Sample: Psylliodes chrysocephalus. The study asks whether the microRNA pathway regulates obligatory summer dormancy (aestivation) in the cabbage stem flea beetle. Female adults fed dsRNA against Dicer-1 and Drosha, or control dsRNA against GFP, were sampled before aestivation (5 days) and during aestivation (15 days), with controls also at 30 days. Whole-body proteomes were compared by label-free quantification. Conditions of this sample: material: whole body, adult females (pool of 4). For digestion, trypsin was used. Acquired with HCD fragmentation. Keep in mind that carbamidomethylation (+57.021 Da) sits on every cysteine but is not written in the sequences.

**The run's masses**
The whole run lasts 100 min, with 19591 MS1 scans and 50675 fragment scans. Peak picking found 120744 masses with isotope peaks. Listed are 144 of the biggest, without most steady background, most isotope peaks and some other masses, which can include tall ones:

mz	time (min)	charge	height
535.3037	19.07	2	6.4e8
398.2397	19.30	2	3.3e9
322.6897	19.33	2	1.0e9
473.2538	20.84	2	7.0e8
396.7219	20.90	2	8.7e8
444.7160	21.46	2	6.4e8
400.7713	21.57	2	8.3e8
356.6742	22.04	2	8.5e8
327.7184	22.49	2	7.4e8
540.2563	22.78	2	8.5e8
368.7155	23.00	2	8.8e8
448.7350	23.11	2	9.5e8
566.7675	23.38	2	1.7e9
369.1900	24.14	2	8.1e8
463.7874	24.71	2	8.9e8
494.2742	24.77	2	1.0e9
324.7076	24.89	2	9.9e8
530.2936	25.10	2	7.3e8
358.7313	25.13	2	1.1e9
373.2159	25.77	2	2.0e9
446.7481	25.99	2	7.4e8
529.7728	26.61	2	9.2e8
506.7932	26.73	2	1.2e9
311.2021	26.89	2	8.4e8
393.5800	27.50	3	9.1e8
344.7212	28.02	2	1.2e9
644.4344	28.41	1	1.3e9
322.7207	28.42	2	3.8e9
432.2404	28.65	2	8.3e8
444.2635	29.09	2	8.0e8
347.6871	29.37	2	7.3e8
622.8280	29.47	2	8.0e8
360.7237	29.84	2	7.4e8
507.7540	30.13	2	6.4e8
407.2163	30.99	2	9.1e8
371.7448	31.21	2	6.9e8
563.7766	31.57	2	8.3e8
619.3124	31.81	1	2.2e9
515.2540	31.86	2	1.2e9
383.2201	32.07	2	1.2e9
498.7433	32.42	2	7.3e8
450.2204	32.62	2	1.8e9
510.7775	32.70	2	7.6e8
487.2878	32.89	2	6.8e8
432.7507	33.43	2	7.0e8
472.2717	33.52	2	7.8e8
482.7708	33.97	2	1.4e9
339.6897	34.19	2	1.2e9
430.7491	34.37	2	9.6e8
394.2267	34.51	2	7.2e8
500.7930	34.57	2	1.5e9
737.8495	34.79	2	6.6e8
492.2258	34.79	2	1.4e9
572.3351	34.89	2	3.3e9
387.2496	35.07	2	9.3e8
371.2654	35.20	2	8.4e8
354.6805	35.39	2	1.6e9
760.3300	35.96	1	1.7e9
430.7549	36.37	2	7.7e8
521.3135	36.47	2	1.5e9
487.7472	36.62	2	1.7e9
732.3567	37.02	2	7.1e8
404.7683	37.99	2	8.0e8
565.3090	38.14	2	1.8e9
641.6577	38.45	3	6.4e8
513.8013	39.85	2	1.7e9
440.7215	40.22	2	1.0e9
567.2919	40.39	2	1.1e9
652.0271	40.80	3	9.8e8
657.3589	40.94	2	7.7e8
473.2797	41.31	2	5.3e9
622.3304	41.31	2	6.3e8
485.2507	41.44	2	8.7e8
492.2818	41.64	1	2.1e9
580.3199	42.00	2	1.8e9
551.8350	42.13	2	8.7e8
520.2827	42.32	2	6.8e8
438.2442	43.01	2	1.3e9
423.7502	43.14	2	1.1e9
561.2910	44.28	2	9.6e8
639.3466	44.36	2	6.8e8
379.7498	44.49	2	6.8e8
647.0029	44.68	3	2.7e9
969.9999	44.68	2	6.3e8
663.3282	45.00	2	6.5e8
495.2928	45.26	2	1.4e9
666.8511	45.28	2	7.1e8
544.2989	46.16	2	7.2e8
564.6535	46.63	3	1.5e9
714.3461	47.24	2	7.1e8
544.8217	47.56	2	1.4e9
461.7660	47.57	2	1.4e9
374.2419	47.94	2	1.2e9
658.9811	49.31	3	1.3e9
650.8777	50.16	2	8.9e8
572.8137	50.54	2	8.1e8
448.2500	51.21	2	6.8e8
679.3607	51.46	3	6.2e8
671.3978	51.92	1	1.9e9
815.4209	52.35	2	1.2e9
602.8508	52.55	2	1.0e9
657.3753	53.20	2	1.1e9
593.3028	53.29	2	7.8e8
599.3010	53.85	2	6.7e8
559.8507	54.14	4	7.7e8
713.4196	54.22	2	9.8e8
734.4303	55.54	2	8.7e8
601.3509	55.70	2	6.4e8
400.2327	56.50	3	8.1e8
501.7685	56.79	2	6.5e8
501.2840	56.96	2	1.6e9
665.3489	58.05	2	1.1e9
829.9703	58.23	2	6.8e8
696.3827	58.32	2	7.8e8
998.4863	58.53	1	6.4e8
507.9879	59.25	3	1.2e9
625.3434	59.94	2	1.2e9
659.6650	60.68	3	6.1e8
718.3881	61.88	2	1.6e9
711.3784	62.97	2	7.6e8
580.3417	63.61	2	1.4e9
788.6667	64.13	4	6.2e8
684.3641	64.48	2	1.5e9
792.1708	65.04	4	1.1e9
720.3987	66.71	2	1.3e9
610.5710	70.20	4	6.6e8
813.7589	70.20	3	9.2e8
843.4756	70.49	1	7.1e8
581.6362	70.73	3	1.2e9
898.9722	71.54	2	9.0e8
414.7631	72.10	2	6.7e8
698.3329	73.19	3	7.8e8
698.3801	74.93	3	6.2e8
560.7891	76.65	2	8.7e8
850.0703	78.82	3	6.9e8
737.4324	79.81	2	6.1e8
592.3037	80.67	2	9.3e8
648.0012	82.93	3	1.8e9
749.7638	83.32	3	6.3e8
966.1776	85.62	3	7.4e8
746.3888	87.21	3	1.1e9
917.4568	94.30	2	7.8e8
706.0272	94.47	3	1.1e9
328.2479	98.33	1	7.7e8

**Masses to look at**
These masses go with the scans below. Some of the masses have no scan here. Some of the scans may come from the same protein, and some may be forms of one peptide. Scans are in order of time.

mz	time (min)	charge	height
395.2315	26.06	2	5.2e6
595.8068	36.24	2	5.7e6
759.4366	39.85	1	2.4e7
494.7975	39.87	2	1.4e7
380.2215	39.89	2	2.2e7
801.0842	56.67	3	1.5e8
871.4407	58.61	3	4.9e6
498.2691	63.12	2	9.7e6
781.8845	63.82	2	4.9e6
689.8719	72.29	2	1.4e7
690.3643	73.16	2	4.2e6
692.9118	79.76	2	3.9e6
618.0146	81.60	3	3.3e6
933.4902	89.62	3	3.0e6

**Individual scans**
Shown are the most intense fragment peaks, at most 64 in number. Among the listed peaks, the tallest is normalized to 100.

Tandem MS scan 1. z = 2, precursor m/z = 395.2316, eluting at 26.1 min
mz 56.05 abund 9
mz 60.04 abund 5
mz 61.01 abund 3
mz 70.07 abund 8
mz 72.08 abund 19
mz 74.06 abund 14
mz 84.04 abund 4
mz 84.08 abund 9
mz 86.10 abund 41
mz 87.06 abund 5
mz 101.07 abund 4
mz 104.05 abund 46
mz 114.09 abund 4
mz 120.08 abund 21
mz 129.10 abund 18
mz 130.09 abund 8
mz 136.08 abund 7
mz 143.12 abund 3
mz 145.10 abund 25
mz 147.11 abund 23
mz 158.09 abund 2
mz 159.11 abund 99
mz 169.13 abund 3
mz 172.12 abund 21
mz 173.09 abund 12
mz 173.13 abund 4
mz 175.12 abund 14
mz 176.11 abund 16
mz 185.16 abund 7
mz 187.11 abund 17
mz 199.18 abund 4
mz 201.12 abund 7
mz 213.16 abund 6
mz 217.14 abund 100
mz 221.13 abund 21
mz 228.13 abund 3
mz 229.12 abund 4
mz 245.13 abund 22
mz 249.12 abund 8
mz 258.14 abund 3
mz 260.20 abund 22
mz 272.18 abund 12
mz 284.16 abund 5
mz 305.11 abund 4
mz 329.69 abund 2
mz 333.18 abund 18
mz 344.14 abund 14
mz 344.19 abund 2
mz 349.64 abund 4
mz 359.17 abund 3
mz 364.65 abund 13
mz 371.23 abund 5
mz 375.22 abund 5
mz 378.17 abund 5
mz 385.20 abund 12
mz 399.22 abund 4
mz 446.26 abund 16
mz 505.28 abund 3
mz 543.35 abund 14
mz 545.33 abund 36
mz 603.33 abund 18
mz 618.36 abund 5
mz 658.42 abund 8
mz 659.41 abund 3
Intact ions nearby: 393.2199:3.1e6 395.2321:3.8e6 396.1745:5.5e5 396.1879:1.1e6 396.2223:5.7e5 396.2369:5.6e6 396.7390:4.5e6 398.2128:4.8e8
Leading candidate: MIVLGEK (0.99)
From: 1-Cys peroxiredoxin (PSYICH_LOCUS8842, A0A9P0GD88)
Marked peaks: 147.11: y_1 | 333.18: y_3 | 446.26: y_4 | 545.33: y_5 | 658.42: y_6 | 245.13: b_2 | 129.10: y_1-H2O | 130.09: y_1-NH3 | 258.14: y_2-H2O | 217.14: a_2 | 399.22: VLGE internal | 72.08: immonium V | 84.04: immonium E-H2O | 84.08: immonium K-NH3 | 86.10: immonium L/I | 104.05: immonium M

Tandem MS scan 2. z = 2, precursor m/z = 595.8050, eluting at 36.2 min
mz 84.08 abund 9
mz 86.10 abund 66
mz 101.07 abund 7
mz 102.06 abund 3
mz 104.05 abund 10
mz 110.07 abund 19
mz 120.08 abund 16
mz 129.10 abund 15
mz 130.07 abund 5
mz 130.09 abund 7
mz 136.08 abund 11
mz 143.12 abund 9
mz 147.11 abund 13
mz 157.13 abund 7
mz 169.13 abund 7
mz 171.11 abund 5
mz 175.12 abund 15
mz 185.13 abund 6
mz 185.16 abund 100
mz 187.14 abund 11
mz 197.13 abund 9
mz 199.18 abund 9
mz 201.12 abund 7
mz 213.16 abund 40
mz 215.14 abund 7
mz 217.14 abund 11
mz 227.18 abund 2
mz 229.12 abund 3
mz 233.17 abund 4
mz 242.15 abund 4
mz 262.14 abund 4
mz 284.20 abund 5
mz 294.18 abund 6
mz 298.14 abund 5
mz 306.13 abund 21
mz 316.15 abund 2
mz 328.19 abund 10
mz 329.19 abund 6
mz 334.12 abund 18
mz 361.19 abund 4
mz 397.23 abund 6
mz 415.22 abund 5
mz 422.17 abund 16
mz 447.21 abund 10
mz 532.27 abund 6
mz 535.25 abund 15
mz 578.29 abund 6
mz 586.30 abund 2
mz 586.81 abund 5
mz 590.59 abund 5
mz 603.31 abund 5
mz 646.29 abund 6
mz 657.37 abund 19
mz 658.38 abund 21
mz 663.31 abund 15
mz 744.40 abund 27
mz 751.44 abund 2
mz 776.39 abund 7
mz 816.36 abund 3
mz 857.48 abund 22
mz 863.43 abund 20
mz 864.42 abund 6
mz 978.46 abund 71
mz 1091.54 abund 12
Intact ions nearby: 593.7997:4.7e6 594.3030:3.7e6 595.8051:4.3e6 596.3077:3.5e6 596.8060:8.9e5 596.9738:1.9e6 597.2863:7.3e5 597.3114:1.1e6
Leading candidate: VLDSLQLCDK (0.90)
From: 1-Cys peroxiredoxin (PSYICH_LOCUS8842, A0A9P0GD88)
Marked peaks: 147.11: y_1 | 262.14: y_2 | 422.17: y_3 | 535.25: y_4 | 663.31: y_5 | 776.39: y_6 | 863.43: y_7 | 978.46: y_8 | 1091.54: y_9 | 213.16: b_2 | 328.19: b_3 | 415.22: b_4 | 129.10: y_1-H2O | 130.09: y_1-NH3 | 646.29: y_5-NH3 | 751.44: b_7-H2O | 185.16: a_2 | 586.81: p-H2O 2+ | 201.12: SL internal | 229.12: LD internal | 242.15: LQ internal | 298.14: LDS-H2O internal | 316.15: LDS internal | 84.08: immonium K-NH3 | 86.10: immonium L/I | 101.07: immonium Q

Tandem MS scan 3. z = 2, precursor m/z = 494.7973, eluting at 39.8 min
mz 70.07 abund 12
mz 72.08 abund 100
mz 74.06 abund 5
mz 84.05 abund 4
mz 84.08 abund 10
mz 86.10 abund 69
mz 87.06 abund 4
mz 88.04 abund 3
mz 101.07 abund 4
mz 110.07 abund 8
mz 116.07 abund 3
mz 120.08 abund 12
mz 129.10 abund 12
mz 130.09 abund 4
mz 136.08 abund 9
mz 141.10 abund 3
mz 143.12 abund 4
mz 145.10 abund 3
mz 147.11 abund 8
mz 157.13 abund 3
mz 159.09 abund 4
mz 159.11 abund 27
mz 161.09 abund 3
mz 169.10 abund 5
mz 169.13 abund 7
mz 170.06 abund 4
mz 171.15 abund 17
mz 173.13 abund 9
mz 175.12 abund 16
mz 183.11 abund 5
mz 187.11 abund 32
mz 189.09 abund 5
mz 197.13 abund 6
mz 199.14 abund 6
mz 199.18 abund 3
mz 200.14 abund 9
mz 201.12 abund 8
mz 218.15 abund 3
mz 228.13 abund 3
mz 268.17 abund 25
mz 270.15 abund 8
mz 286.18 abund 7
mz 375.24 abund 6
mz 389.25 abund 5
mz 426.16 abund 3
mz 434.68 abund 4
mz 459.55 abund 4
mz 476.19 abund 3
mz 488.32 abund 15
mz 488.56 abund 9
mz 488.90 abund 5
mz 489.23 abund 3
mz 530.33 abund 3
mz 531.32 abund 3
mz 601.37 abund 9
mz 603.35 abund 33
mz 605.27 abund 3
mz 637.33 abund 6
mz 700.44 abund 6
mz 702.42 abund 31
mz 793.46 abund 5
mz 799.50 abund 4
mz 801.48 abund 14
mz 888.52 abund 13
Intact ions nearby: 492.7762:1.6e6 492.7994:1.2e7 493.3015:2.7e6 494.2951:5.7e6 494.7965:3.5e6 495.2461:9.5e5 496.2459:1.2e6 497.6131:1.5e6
Leading candidate: STVVALLER picked at isotope +1 (0.75); else VSVDQAIKK picked at isotope +1 (0.05); else anything else (0.20)
From: Mitochondrial potassium channel ATP-binding subunit (PSYICH_LOCUS4098, A0A9P0GAV1), if the peptide is right
Marked peaks (top candidate): 175.12: y_1 | 530.33: y_4 | 601.37: y_5 | 700.44: y_6 | 799.50: y_7 | 189.09: b_2 | 270.15: b_3-H2O | 161.09: a_2 | 72.08: immonium V | 74.06: immonium T | 84.05: immonium E-H2O | 86.10: immonium L/I

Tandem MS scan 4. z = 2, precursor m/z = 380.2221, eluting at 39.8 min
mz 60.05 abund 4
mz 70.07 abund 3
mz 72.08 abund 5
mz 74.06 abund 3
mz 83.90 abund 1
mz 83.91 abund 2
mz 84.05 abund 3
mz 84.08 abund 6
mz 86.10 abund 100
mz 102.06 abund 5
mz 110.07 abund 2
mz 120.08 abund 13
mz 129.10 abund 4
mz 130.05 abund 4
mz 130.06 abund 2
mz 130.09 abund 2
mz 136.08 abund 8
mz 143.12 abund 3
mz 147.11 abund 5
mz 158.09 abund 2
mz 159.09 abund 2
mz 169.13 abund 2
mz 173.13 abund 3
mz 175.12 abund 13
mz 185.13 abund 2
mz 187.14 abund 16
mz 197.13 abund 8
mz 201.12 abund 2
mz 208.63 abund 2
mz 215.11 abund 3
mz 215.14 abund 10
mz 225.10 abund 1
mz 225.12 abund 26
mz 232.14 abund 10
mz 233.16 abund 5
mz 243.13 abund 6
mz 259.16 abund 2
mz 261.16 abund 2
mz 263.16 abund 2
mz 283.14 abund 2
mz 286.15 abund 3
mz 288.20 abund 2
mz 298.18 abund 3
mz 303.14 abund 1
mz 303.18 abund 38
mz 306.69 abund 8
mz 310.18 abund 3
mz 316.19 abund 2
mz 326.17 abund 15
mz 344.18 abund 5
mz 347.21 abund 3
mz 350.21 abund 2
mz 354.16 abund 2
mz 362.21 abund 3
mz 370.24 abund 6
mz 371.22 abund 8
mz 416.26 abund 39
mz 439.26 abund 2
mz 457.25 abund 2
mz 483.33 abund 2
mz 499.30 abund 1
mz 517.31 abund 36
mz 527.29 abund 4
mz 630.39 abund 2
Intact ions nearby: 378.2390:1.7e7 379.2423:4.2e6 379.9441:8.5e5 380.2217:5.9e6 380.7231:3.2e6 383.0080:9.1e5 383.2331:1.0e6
Leading candidate: (+42.01)-SLTLAGR (0.99)
From: VOC domain-containing protein (PSYICH_LOCUS11463, A0A9P0D3L7)
Marked peaks: 175.12: y_1 | 232.14: y_2 | 303.18: y_3 | 416.26: y_4 | 208.63: y_4 2+ | 517.31: y_5 | 259.16: y_5 2+ | 630.39: y_6 | 130.05: b_1 | 243.13: b_2 | 344.18: b_3 | 158.09: y_1-NH3 | 215.11: y_2-NH3 | 286.15: y_3-NH3 | 499.30: y_5-H2O | 306.69: y_6-H2O 2+ | 225.12: b_2-H2O | 326.17: b_3-H2O | 439.26: b_4-H2O | 102.06: a_1 | 215.14: a_2 | 316.19: a_3 | 371.22: p-H2O 2+ | 185.13: LA internal | 60.05: immonium S | 74.06: immonium T | 86.10: immonium L/I

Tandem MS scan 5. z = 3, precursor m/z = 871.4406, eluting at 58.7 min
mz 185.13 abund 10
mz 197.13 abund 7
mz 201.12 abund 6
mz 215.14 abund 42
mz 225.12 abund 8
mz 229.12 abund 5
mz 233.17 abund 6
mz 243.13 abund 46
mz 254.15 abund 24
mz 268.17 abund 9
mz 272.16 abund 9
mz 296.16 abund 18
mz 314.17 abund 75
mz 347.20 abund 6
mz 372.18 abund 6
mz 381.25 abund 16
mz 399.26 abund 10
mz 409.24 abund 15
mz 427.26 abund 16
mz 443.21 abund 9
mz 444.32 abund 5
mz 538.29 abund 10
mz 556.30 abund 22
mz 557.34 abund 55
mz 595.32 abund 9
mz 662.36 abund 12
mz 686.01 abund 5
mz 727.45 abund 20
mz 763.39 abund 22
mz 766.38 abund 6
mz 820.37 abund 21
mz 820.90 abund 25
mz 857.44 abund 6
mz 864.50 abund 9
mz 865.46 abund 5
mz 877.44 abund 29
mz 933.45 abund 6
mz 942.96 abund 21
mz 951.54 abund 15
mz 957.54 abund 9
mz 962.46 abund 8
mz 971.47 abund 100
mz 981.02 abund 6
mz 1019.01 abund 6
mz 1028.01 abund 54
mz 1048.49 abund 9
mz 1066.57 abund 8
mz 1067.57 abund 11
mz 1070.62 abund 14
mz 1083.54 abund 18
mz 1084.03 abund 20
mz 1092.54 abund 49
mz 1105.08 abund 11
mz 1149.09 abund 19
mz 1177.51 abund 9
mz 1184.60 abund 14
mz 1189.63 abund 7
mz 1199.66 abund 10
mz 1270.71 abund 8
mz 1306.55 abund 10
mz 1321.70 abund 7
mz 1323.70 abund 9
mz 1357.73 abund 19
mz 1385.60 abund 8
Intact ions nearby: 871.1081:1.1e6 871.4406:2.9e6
Leading candidate: ELAIELGMIDSDEKDSHGIPLTAR picked at isotope +2 (0.99)
From: 1-Cys peroxiredoxin (PSYICH_LOCUS8842, A0A9P0GD88)
Marked peaks: 557.34: y_5 | 727.45: y_7 | 864.50: y_8 | 951.54: y_9 | 1066.57: y_10 | 1323.70: y_12 | 662.36: y_12 2+ | 763.39: y_14 2+ | 820.90: y_15 2+ | 877.44: y_16 2+ | 942.96: y_17 2+ | 971.47: y_18 2+ | 1028.01: y_19 2+ | 1092.54: y_20 2+ | 1149.09: y_21 2+ | 766.38: y_21 3+ | 1184.60: y_22 2+ | 243.13: b_2 | 314.17: b_3 | 427.26: b_4 | 556.30: b_5 | 857.44: b_8 | 962.46: y_18-H2O 2+ | 1019.01: y_19-H2O 2+ | 1084.03: y_20-NH3 2+ | 225.12: b_2-H2O | 296.16: b_3-H2O | 409.24: b_4-H2O | 538.29: b_5-H2O | 215.14: a_2 | 399.26: a_4 | 185.13: LA internal | 201.12: ID-CO internal | 229.12: ID internal | 268.17: GIP internal | 381.25: GIPL internal | 1067.57: y_10 iso1

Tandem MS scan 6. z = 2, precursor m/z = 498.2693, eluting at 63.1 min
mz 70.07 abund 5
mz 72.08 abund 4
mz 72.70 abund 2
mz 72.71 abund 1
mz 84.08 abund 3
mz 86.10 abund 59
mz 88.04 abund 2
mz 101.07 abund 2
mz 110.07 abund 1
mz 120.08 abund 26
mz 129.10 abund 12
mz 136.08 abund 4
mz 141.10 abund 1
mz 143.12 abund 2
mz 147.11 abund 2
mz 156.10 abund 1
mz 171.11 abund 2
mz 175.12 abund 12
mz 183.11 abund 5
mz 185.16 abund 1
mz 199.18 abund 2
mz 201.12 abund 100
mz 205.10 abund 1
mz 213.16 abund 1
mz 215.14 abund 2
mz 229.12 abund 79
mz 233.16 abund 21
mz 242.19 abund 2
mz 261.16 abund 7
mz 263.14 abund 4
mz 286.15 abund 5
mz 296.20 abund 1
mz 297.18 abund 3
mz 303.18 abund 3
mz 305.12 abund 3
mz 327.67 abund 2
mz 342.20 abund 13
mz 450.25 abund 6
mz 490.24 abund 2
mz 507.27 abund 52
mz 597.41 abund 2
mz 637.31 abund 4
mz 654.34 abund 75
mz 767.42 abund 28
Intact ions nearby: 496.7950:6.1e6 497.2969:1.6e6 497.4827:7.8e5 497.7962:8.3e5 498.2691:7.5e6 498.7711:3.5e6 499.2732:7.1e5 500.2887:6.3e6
Leading candidate: DLLFGFQR (0.99)
From: ABC transporter domain-containing protein (PSYICH_LOCUS1086, A0A9P0CH90)
Marked peaks: 175.12: y_1 | 303.18: y_2 | 450.25: y_3 | 507.27: y_4 | 654.34: y_5 | 327.67: y_5 2+ | 767.42: y_6 | 229.12: b_2 | 342.20: b_3 | 286.15: y_2-NH3 | 490.24: y_4-NH3 | 637.31: y_5-NH3 | 88.04: a_1 | 201.12: a_2 | 205.10: FG internal | 233.16: LF-CO internal | 261.16: LF internal | 86.10: immonium L/I | 101.07: immonium Q | 120.08: immonium F

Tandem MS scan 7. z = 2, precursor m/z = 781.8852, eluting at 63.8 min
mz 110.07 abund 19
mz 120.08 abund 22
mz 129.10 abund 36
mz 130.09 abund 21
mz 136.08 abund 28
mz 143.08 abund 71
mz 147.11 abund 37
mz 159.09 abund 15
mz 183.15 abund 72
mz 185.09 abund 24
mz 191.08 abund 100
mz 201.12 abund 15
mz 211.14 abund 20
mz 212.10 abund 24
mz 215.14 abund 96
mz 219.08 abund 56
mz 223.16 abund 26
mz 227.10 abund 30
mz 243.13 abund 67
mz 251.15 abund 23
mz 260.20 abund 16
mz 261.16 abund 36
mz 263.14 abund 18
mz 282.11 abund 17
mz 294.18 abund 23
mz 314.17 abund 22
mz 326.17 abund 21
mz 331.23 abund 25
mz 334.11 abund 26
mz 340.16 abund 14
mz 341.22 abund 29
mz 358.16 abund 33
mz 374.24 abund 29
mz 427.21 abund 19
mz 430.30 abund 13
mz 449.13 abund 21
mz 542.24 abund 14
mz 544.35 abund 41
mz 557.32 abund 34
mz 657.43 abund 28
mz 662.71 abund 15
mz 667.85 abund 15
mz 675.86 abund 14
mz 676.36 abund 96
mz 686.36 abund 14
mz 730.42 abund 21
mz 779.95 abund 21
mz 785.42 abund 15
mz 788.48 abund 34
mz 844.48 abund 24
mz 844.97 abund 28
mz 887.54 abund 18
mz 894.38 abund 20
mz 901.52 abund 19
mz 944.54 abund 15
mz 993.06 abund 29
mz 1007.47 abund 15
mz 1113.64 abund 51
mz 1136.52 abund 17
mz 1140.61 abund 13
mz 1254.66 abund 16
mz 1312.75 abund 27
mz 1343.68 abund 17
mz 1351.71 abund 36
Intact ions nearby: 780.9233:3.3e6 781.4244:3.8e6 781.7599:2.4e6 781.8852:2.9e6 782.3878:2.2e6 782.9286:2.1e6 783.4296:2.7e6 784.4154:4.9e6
Leading candidate: SMDDPEVMIGIINK picked at isotope +1 (0.90)
Marked peaks: 147.11: y_1 | 261.16: y_2 | 374.24: y_3 | 544.35: y_5 | 657.43: y_6 | 788.48: y_7 | 887.54: y_8 | 1113.64: y_10 | 557.32: y_10 2+ | 1343.68: y_12 | 219.08: b_2 | 334.11: b_3 | 449.13: b_4 | 129.10: y_1-H2O | 130.09: y_1-NH3 | 191.08: a_2 | 326.17: PEV internal | 341.22: IIN internal

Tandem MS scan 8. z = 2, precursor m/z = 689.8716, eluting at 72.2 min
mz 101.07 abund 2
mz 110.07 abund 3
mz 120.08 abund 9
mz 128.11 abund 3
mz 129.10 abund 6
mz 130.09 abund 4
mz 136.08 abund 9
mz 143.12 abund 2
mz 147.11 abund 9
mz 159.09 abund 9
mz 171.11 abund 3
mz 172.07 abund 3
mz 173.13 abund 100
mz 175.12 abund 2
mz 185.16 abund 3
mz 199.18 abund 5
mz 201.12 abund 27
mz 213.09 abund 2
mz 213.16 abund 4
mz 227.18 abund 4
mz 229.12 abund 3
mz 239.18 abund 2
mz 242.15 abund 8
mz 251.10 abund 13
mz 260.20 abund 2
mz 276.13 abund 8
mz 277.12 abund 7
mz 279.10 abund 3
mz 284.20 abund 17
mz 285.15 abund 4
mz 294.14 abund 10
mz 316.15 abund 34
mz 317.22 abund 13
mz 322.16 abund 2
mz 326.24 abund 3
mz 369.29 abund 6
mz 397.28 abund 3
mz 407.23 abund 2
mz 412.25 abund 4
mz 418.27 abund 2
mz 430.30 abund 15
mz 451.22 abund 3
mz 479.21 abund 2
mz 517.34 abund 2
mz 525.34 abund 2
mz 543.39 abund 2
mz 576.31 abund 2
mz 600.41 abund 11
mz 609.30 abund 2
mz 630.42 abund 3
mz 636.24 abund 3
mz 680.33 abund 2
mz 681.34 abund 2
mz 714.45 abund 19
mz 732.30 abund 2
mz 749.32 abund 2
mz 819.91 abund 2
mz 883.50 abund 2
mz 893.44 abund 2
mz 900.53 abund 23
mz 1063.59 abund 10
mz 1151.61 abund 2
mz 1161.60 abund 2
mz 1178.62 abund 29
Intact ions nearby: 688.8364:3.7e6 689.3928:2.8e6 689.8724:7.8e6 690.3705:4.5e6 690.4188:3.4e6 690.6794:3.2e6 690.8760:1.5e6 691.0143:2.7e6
Leading candidate: SIDYWNGILGLK (0.99)
From: VOC domain-containing protein (PSYICH_LOCUS11463, A0A9P0D3L7)
Marked peaks: 147.11: y_1 | 260.20: y_2 | 317.22: y_3 | 430.30: y_4 | 543.39: y_5 | 600.41: y_6 | 714.45: y_7 | 900.53: y_8 | 1063.59: y_9 | 1178.62: y_10 | 201.12: b_2 | 316.15: b_3 | 479.21: b_4 | 129.10: y_1-H2O | 130.09: y_1-NH3 | 883.50: y_8-NH3 | 1161.60: y_10-NH3 | 173.13: a_2 | 451.22: a_4 | 143.12: GI-CO internal | 171.11: GI internal | 172.07: NG internal | 199.18: IL-CO internal | 227.18: IL internal | 229.12: ID internal | 251.10: DY-CO internal | 279.10: DY internal | 284.20: GIL internal | 285.15: NGI internal | 397.28: ILGL internal | 136.08: immonium Y | 159.09: immonium W

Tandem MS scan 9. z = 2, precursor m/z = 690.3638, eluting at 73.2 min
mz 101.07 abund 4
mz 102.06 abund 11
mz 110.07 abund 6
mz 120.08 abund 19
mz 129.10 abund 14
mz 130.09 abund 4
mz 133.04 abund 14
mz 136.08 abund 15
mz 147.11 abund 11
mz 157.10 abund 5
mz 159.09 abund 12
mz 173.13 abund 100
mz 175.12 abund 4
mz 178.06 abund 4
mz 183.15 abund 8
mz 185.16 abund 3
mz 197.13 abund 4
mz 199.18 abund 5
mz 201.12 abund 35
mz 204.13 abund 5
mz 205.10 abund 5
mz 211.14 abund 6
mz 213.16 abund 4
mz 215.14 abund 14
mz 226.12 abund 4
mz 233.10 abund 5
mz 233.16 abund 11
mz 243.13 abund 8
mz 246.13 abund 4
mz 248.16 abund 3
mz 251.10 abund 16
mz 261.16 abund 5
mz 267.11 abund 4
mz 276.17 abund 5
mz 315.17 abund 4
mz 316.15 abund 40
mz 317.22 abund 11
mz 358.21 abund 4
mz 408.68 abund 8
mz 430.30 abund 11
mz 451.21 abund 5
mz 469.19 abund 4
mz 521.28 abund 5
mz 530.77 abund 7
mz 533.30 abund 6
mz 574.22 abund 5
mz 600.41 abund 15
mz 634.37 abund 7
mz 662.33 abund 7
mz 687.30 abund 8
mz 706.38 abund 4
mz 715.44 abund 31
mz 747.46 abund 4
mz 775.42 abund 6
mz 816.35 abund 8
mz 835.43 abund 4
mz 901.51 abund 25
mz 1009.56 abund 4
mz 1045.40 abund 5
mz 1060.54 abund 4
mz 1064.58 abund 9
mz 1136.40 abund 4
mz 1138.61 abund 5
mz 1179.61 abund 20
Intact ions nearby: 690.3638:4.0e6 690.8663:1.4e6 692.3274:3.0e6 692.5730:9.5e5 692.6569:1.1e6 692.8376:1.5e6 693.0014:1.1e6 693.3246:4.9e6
Compared with scan 8, the neutral mass is about 0.98 Da heavier. The peaks in common include that scan's b_2, b_3, y_1, y_3, y_4 and y_6. Moved by the same mass: scan 8's y_7 to 715.44, y_8 to 901.51, y_9 to 1064.58, y_10 to 1179.61.
Leading candidate: SIDYWN(+0.98)GILGLK (0.99)
From: VOC domain-containing protein (PSYICH_LOCUS11463, A0A9P0D3L7)
Marked peaks: 147.11: y_1 | 317.22: y_3 | 430.30: y_4 | 600.41: y_6 | 715.44: y_7 | 901.51: y_8 | 1064.58: y_9 | 1179.61: y_10 | 201.12: b_2 | 316.15: b_3 | 129.10: y_1-H2O | 130.09: y_1-NH3 | 173.13: a_2 | 136.08: immonium Y | 159.09: immonium W

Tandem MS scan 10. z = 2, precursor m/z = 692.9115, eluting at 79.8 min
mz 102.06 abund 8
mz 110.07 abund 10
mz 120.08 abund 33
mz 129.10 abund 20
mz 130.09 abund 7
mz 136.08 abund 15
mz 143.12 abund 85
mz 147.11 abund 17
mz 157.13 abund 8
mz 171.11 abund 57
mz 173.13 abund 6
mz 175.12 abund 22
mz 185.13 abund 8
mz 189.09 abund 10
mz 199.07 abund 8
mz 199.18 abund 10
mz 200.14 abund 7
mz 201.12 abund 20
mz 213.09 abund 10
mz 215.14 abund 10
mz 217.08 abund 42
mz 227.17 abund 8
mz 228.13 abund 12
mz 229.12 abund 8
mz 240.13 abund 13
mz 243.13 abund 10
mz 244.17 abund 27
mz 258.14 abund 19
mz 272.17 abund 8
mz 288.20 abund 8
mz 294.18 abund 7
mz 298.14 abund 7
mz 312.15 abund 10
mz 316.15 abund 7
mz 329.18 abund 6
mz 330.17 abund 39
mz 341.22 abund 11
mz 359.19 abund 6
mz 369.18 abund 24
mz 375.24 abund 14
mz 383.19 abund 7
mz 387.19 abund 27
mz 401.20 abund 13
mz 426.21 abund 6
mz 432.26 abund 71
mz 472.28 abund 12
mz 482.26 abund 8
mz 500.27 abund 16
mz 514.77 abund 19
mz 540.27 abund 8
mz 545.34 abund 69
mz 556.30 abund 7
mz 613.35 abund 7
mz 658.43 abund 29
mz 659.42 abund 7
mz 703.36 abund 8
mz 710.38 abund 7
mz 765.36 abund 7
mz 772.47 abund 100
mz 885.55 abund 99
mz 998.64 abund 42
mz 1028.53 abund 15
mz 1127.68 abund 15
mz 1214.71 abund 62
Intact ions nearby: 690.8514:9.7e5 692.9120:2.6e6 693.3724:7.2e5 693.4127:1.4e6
Leading candidate: AVSELLNILGSLR (0.99)
From: Shootin-1 (PSYICH_LOCUS801, A0A9P0G615)
Marked peaks: 175.12: y_1 | 288.20: y_2 | 375.24: y_3 | 432.26: y_4 | 545.34: y_5 | 658.43: y_6 | 772.47: y_7 | 885.55: y_8 | 998.64: y_9 | 1127.68: y_10 | 1214.71: y_11 | 171.11: b_2 | 258.14: b_3 | 387.19: b_4 | 500.27: b_5 | 613.35: b_6 | 240.13: b_3-H2O | 369.18: b_4-H2O | 482.26: b_5-H2O | 710.38: b_7-NH3 | 143.12: a_2 | 359.19: a_4 | 472.28: a_5 | 173.13: SL-CO internal | 189.09: SE-CO internal | 199.07: SE-H2O internal | 199.18: LL-CO internal | 200.14: LN-CO internal | 201.12: SL internal | 215.14: EL-CO internal | 217.08: SE internal | 227.17: LL internal | 228.13: LN internal | 243.13: EL internal | 298.14: VSE-H2O internal | 312.15: SEL-H2O internal | 316.15: VSE internal | 330.17: SEL internal | 341.22: LLN internal | 102.06: immonium E

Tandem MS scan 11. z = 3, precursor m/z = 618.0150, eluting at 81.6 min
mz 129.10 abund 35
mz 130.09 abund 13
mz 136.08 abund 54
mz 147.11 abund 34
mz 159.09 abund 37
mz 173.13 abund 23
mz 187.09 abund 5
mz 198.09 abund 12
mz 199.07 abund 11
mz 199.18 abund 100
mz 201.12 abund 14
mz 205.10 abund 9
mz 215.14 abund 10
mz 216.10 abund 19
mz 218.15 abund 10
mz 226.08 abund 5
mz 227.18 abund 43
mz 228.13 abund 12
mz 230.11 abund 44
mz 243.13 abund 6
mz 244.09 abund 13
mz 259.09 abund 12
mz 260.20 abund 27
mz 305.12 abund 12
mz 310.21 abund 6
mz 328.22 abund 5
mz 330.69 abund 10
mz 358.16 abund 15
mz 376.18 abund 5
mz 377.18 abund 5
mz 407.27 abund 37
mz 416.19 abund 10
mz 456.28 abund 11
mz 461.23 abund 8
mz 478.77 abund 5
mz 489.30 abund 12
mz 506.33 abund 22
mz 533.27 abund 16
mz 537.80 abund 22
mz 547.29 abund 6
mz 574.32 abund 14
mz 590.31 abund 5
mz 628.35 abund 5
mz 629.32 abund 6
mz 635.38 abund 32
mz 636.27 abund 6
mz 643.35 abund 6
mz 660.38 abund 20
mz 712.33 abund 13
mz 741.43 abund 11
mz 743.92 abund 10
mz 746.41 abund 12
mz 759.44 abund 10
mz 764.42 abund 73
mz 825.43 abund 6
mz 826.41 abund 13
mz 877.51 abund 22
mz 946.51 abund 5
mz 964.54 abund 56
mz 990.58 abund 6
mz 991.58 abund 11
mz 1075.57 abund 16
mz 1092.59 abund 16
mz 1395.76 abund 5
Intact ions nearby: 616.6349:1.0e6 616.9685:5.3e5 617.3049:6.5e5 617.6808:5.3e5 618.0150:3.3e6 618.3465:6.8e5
Leading candidate: LITQFGVQSLEEVFLK picked at isotope +1 (0.99)
From: ABC transporter domain-containing protein (PSYICH_LOCUS1086, A0A9P0CH90)
Marked peaks: 147.11: y_1 | 260.20: y_2 | 407.27: y_3 | 506.33: y_4 | 635.38: y_5 | 764.42: y_6 | 877.51: y_7 | 964.54: y_8 | 1092.59: y_9 | 1395.76: y_12 | 227.18: b_2 | 328.22: b_3 | 456.28: b_4 | 759.44: b_7 | 129.10: y_1-H2O | 130.09: y_1-NH3 | 746.41: y_6-H2O | 1075.57: y_9-NH3 | 537.80: y_9-H2O 2+ | 310.21: b_3-H2O | 643.35: b_6-NH3 | 741.43: b_7-H2O | 199.18: a_2 | 173.13: SL-CO internal | 198.09: QS-H2O internal | 201.12: SL internal | 205.10: FG internal | 215.14: IT internal | 216.10: QS internal | 228.13: VQ internal | 230.11: TQ internal | 243.13: LE internal | 259.09: EE internal | 358.16: EEV internal | 376.18: EVF internal | 377.18: TQF internal

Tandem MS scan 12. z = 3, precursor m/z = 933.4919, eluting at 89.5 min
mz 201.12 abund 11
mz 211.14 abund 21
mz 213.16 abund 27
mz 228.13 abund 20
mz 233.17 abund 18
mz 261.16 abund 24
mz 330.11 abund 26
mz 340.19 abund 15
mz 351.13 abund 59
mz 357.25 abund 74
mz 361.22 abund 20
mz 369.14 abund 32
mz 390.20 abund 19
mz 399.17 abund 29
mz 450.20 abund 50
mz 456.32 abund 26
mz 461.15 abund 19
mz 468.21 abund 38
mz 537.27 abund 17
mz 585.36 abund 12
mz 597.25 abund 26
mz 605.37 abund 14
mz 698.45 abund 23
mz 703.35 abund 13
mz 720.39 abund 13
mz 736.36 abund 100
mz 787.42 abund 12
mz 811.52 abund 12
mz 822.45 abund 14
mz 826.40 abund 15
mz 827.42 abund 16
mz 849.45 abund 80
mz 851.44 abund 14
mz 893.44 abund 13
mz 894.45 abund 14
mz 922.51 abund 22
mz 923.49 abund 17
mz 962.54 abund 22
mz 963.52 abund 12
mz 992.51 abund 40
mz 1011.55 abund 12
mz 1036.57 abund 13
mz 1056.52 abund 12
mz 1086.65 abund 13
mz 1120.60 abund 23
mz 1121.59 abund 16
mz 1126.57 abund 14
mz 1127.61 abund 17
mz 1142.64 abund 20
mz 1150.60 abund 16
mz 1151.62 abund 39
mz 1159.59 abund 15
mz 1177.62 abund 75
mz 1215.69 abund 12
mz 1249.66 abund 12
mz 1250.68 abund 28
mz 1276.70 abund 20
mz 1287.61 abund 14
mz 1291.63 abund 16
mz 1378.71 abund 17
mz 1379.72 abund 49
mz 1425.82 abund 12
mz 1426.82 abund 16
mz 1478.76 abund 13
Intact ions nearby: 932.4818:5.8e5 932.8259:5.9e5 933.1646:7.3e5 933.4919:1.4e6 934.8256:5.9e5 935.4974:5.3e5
Leading candidate: IFEFINEVPTMSLVGGTILPYDSVR picked at isotope +1 (0.99)
From: Mitochondrial potassium channel ATP-binding subunit (PSYICH_LOCUS4098, A0A9P0GAV1)
Marked peaks: 361.22: y_3 | 736.36: y_6 | 849.45: y_7 | 962.54: y_8 | 1120.60: y_10 | 1177.62: y_11 | 1276.70: y_12 | 261.16: b_2 | 390.20: b_3 | 537.27: b_4 | 893.44: b_7 | 992.51: b_8 | 233.17: a_2 | 894.45: b_7 iso1

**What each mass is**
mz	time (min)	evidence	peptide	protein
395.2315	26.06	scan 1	MIVLGEK	1-Cys peroxiredoxin (A0A9P0GD88)
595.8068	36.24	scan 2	VLDSLQLCDK	1-Cys peroxiredoxin (A0A9P0GD88)
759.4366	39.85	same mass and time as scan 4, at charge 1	(+42.01)-SLTLAGR	VOC domain-containing protein (A0A9P0D3L7)
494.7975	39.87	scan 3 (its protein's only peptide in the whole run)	STVVALLER picked at isotope +1 (uncertain)	Mitochondrial potassium channel ATP-binding subunit (A0A9P0GAV1), if the peptide is right (rests on one peptide)
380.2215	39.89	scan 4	(+42.01)-SLTLAGR	VOC domain-containing protein (A0A9P0D3L7)
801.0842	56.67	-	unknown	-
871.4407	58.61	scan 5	ELAIELGMIDSDEKDSHGIPLTAR picked at isotope +2	1-Cys peroxiredoxin (A0A9P0GD88)
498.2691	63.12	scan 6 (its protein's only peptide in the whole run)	DLLFGFQR	ABC transporter domain-containing protein (A0A9P0CH90) (rests on one peptide)
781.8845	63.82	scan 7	SMDDPEVMIGIINK picked at isotope +1	-
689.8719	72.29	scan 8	SIDYWNGILGLK	VOC domain-containing protein (A0A9P0D3L7)
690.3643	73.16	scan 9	SIDYWN(+0.98)GILGLK	VOC domain-containing protein (A0A9P0D3L7)
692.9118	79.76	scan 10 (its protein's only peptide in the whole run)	AVSELLNILGSLR	Shootin-1 (A0A9P0G615) (rests on one peptide)
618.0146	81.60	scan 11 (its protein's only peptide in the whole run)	LITQFGVQSLEEVFLK picked at isotope +1	ABC transporter domain-containing protein (A0A9P0CH90) (rests on one peptide)
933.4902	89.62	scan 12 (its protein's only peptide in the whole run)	IFEFINEVPTMSLVGGTILPYDSVR picked at isotope +1	Mitochondrial potassium channel ATP-binding subunit (A0A9P0GAV1) (rests on one peptide)

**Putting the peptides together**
- Scans 1, 2 and 5: 3 peptides of 1-Cys peroxiredoxin (PSYICH_LOCUS8842, A0A9P0GD88). These scans cover residues 1-7, 105-128 and 159-168 of its 220 residues.
- Scans 4, 8 and 9: 2 peptides of VOC domain-containing protein (PSYICH_LOCUS11463, A0A9P0D3L7). These scans cover residues 2-8 and 151-162 of its 286 residues.
- Scans 6 and 11: 2 peptides of ABC transporter domain-containing protein (PSYICH_LOCUS1086, A0A9P0CH90). These scans cover residues 250-265 and 523-530 of its 763 residues.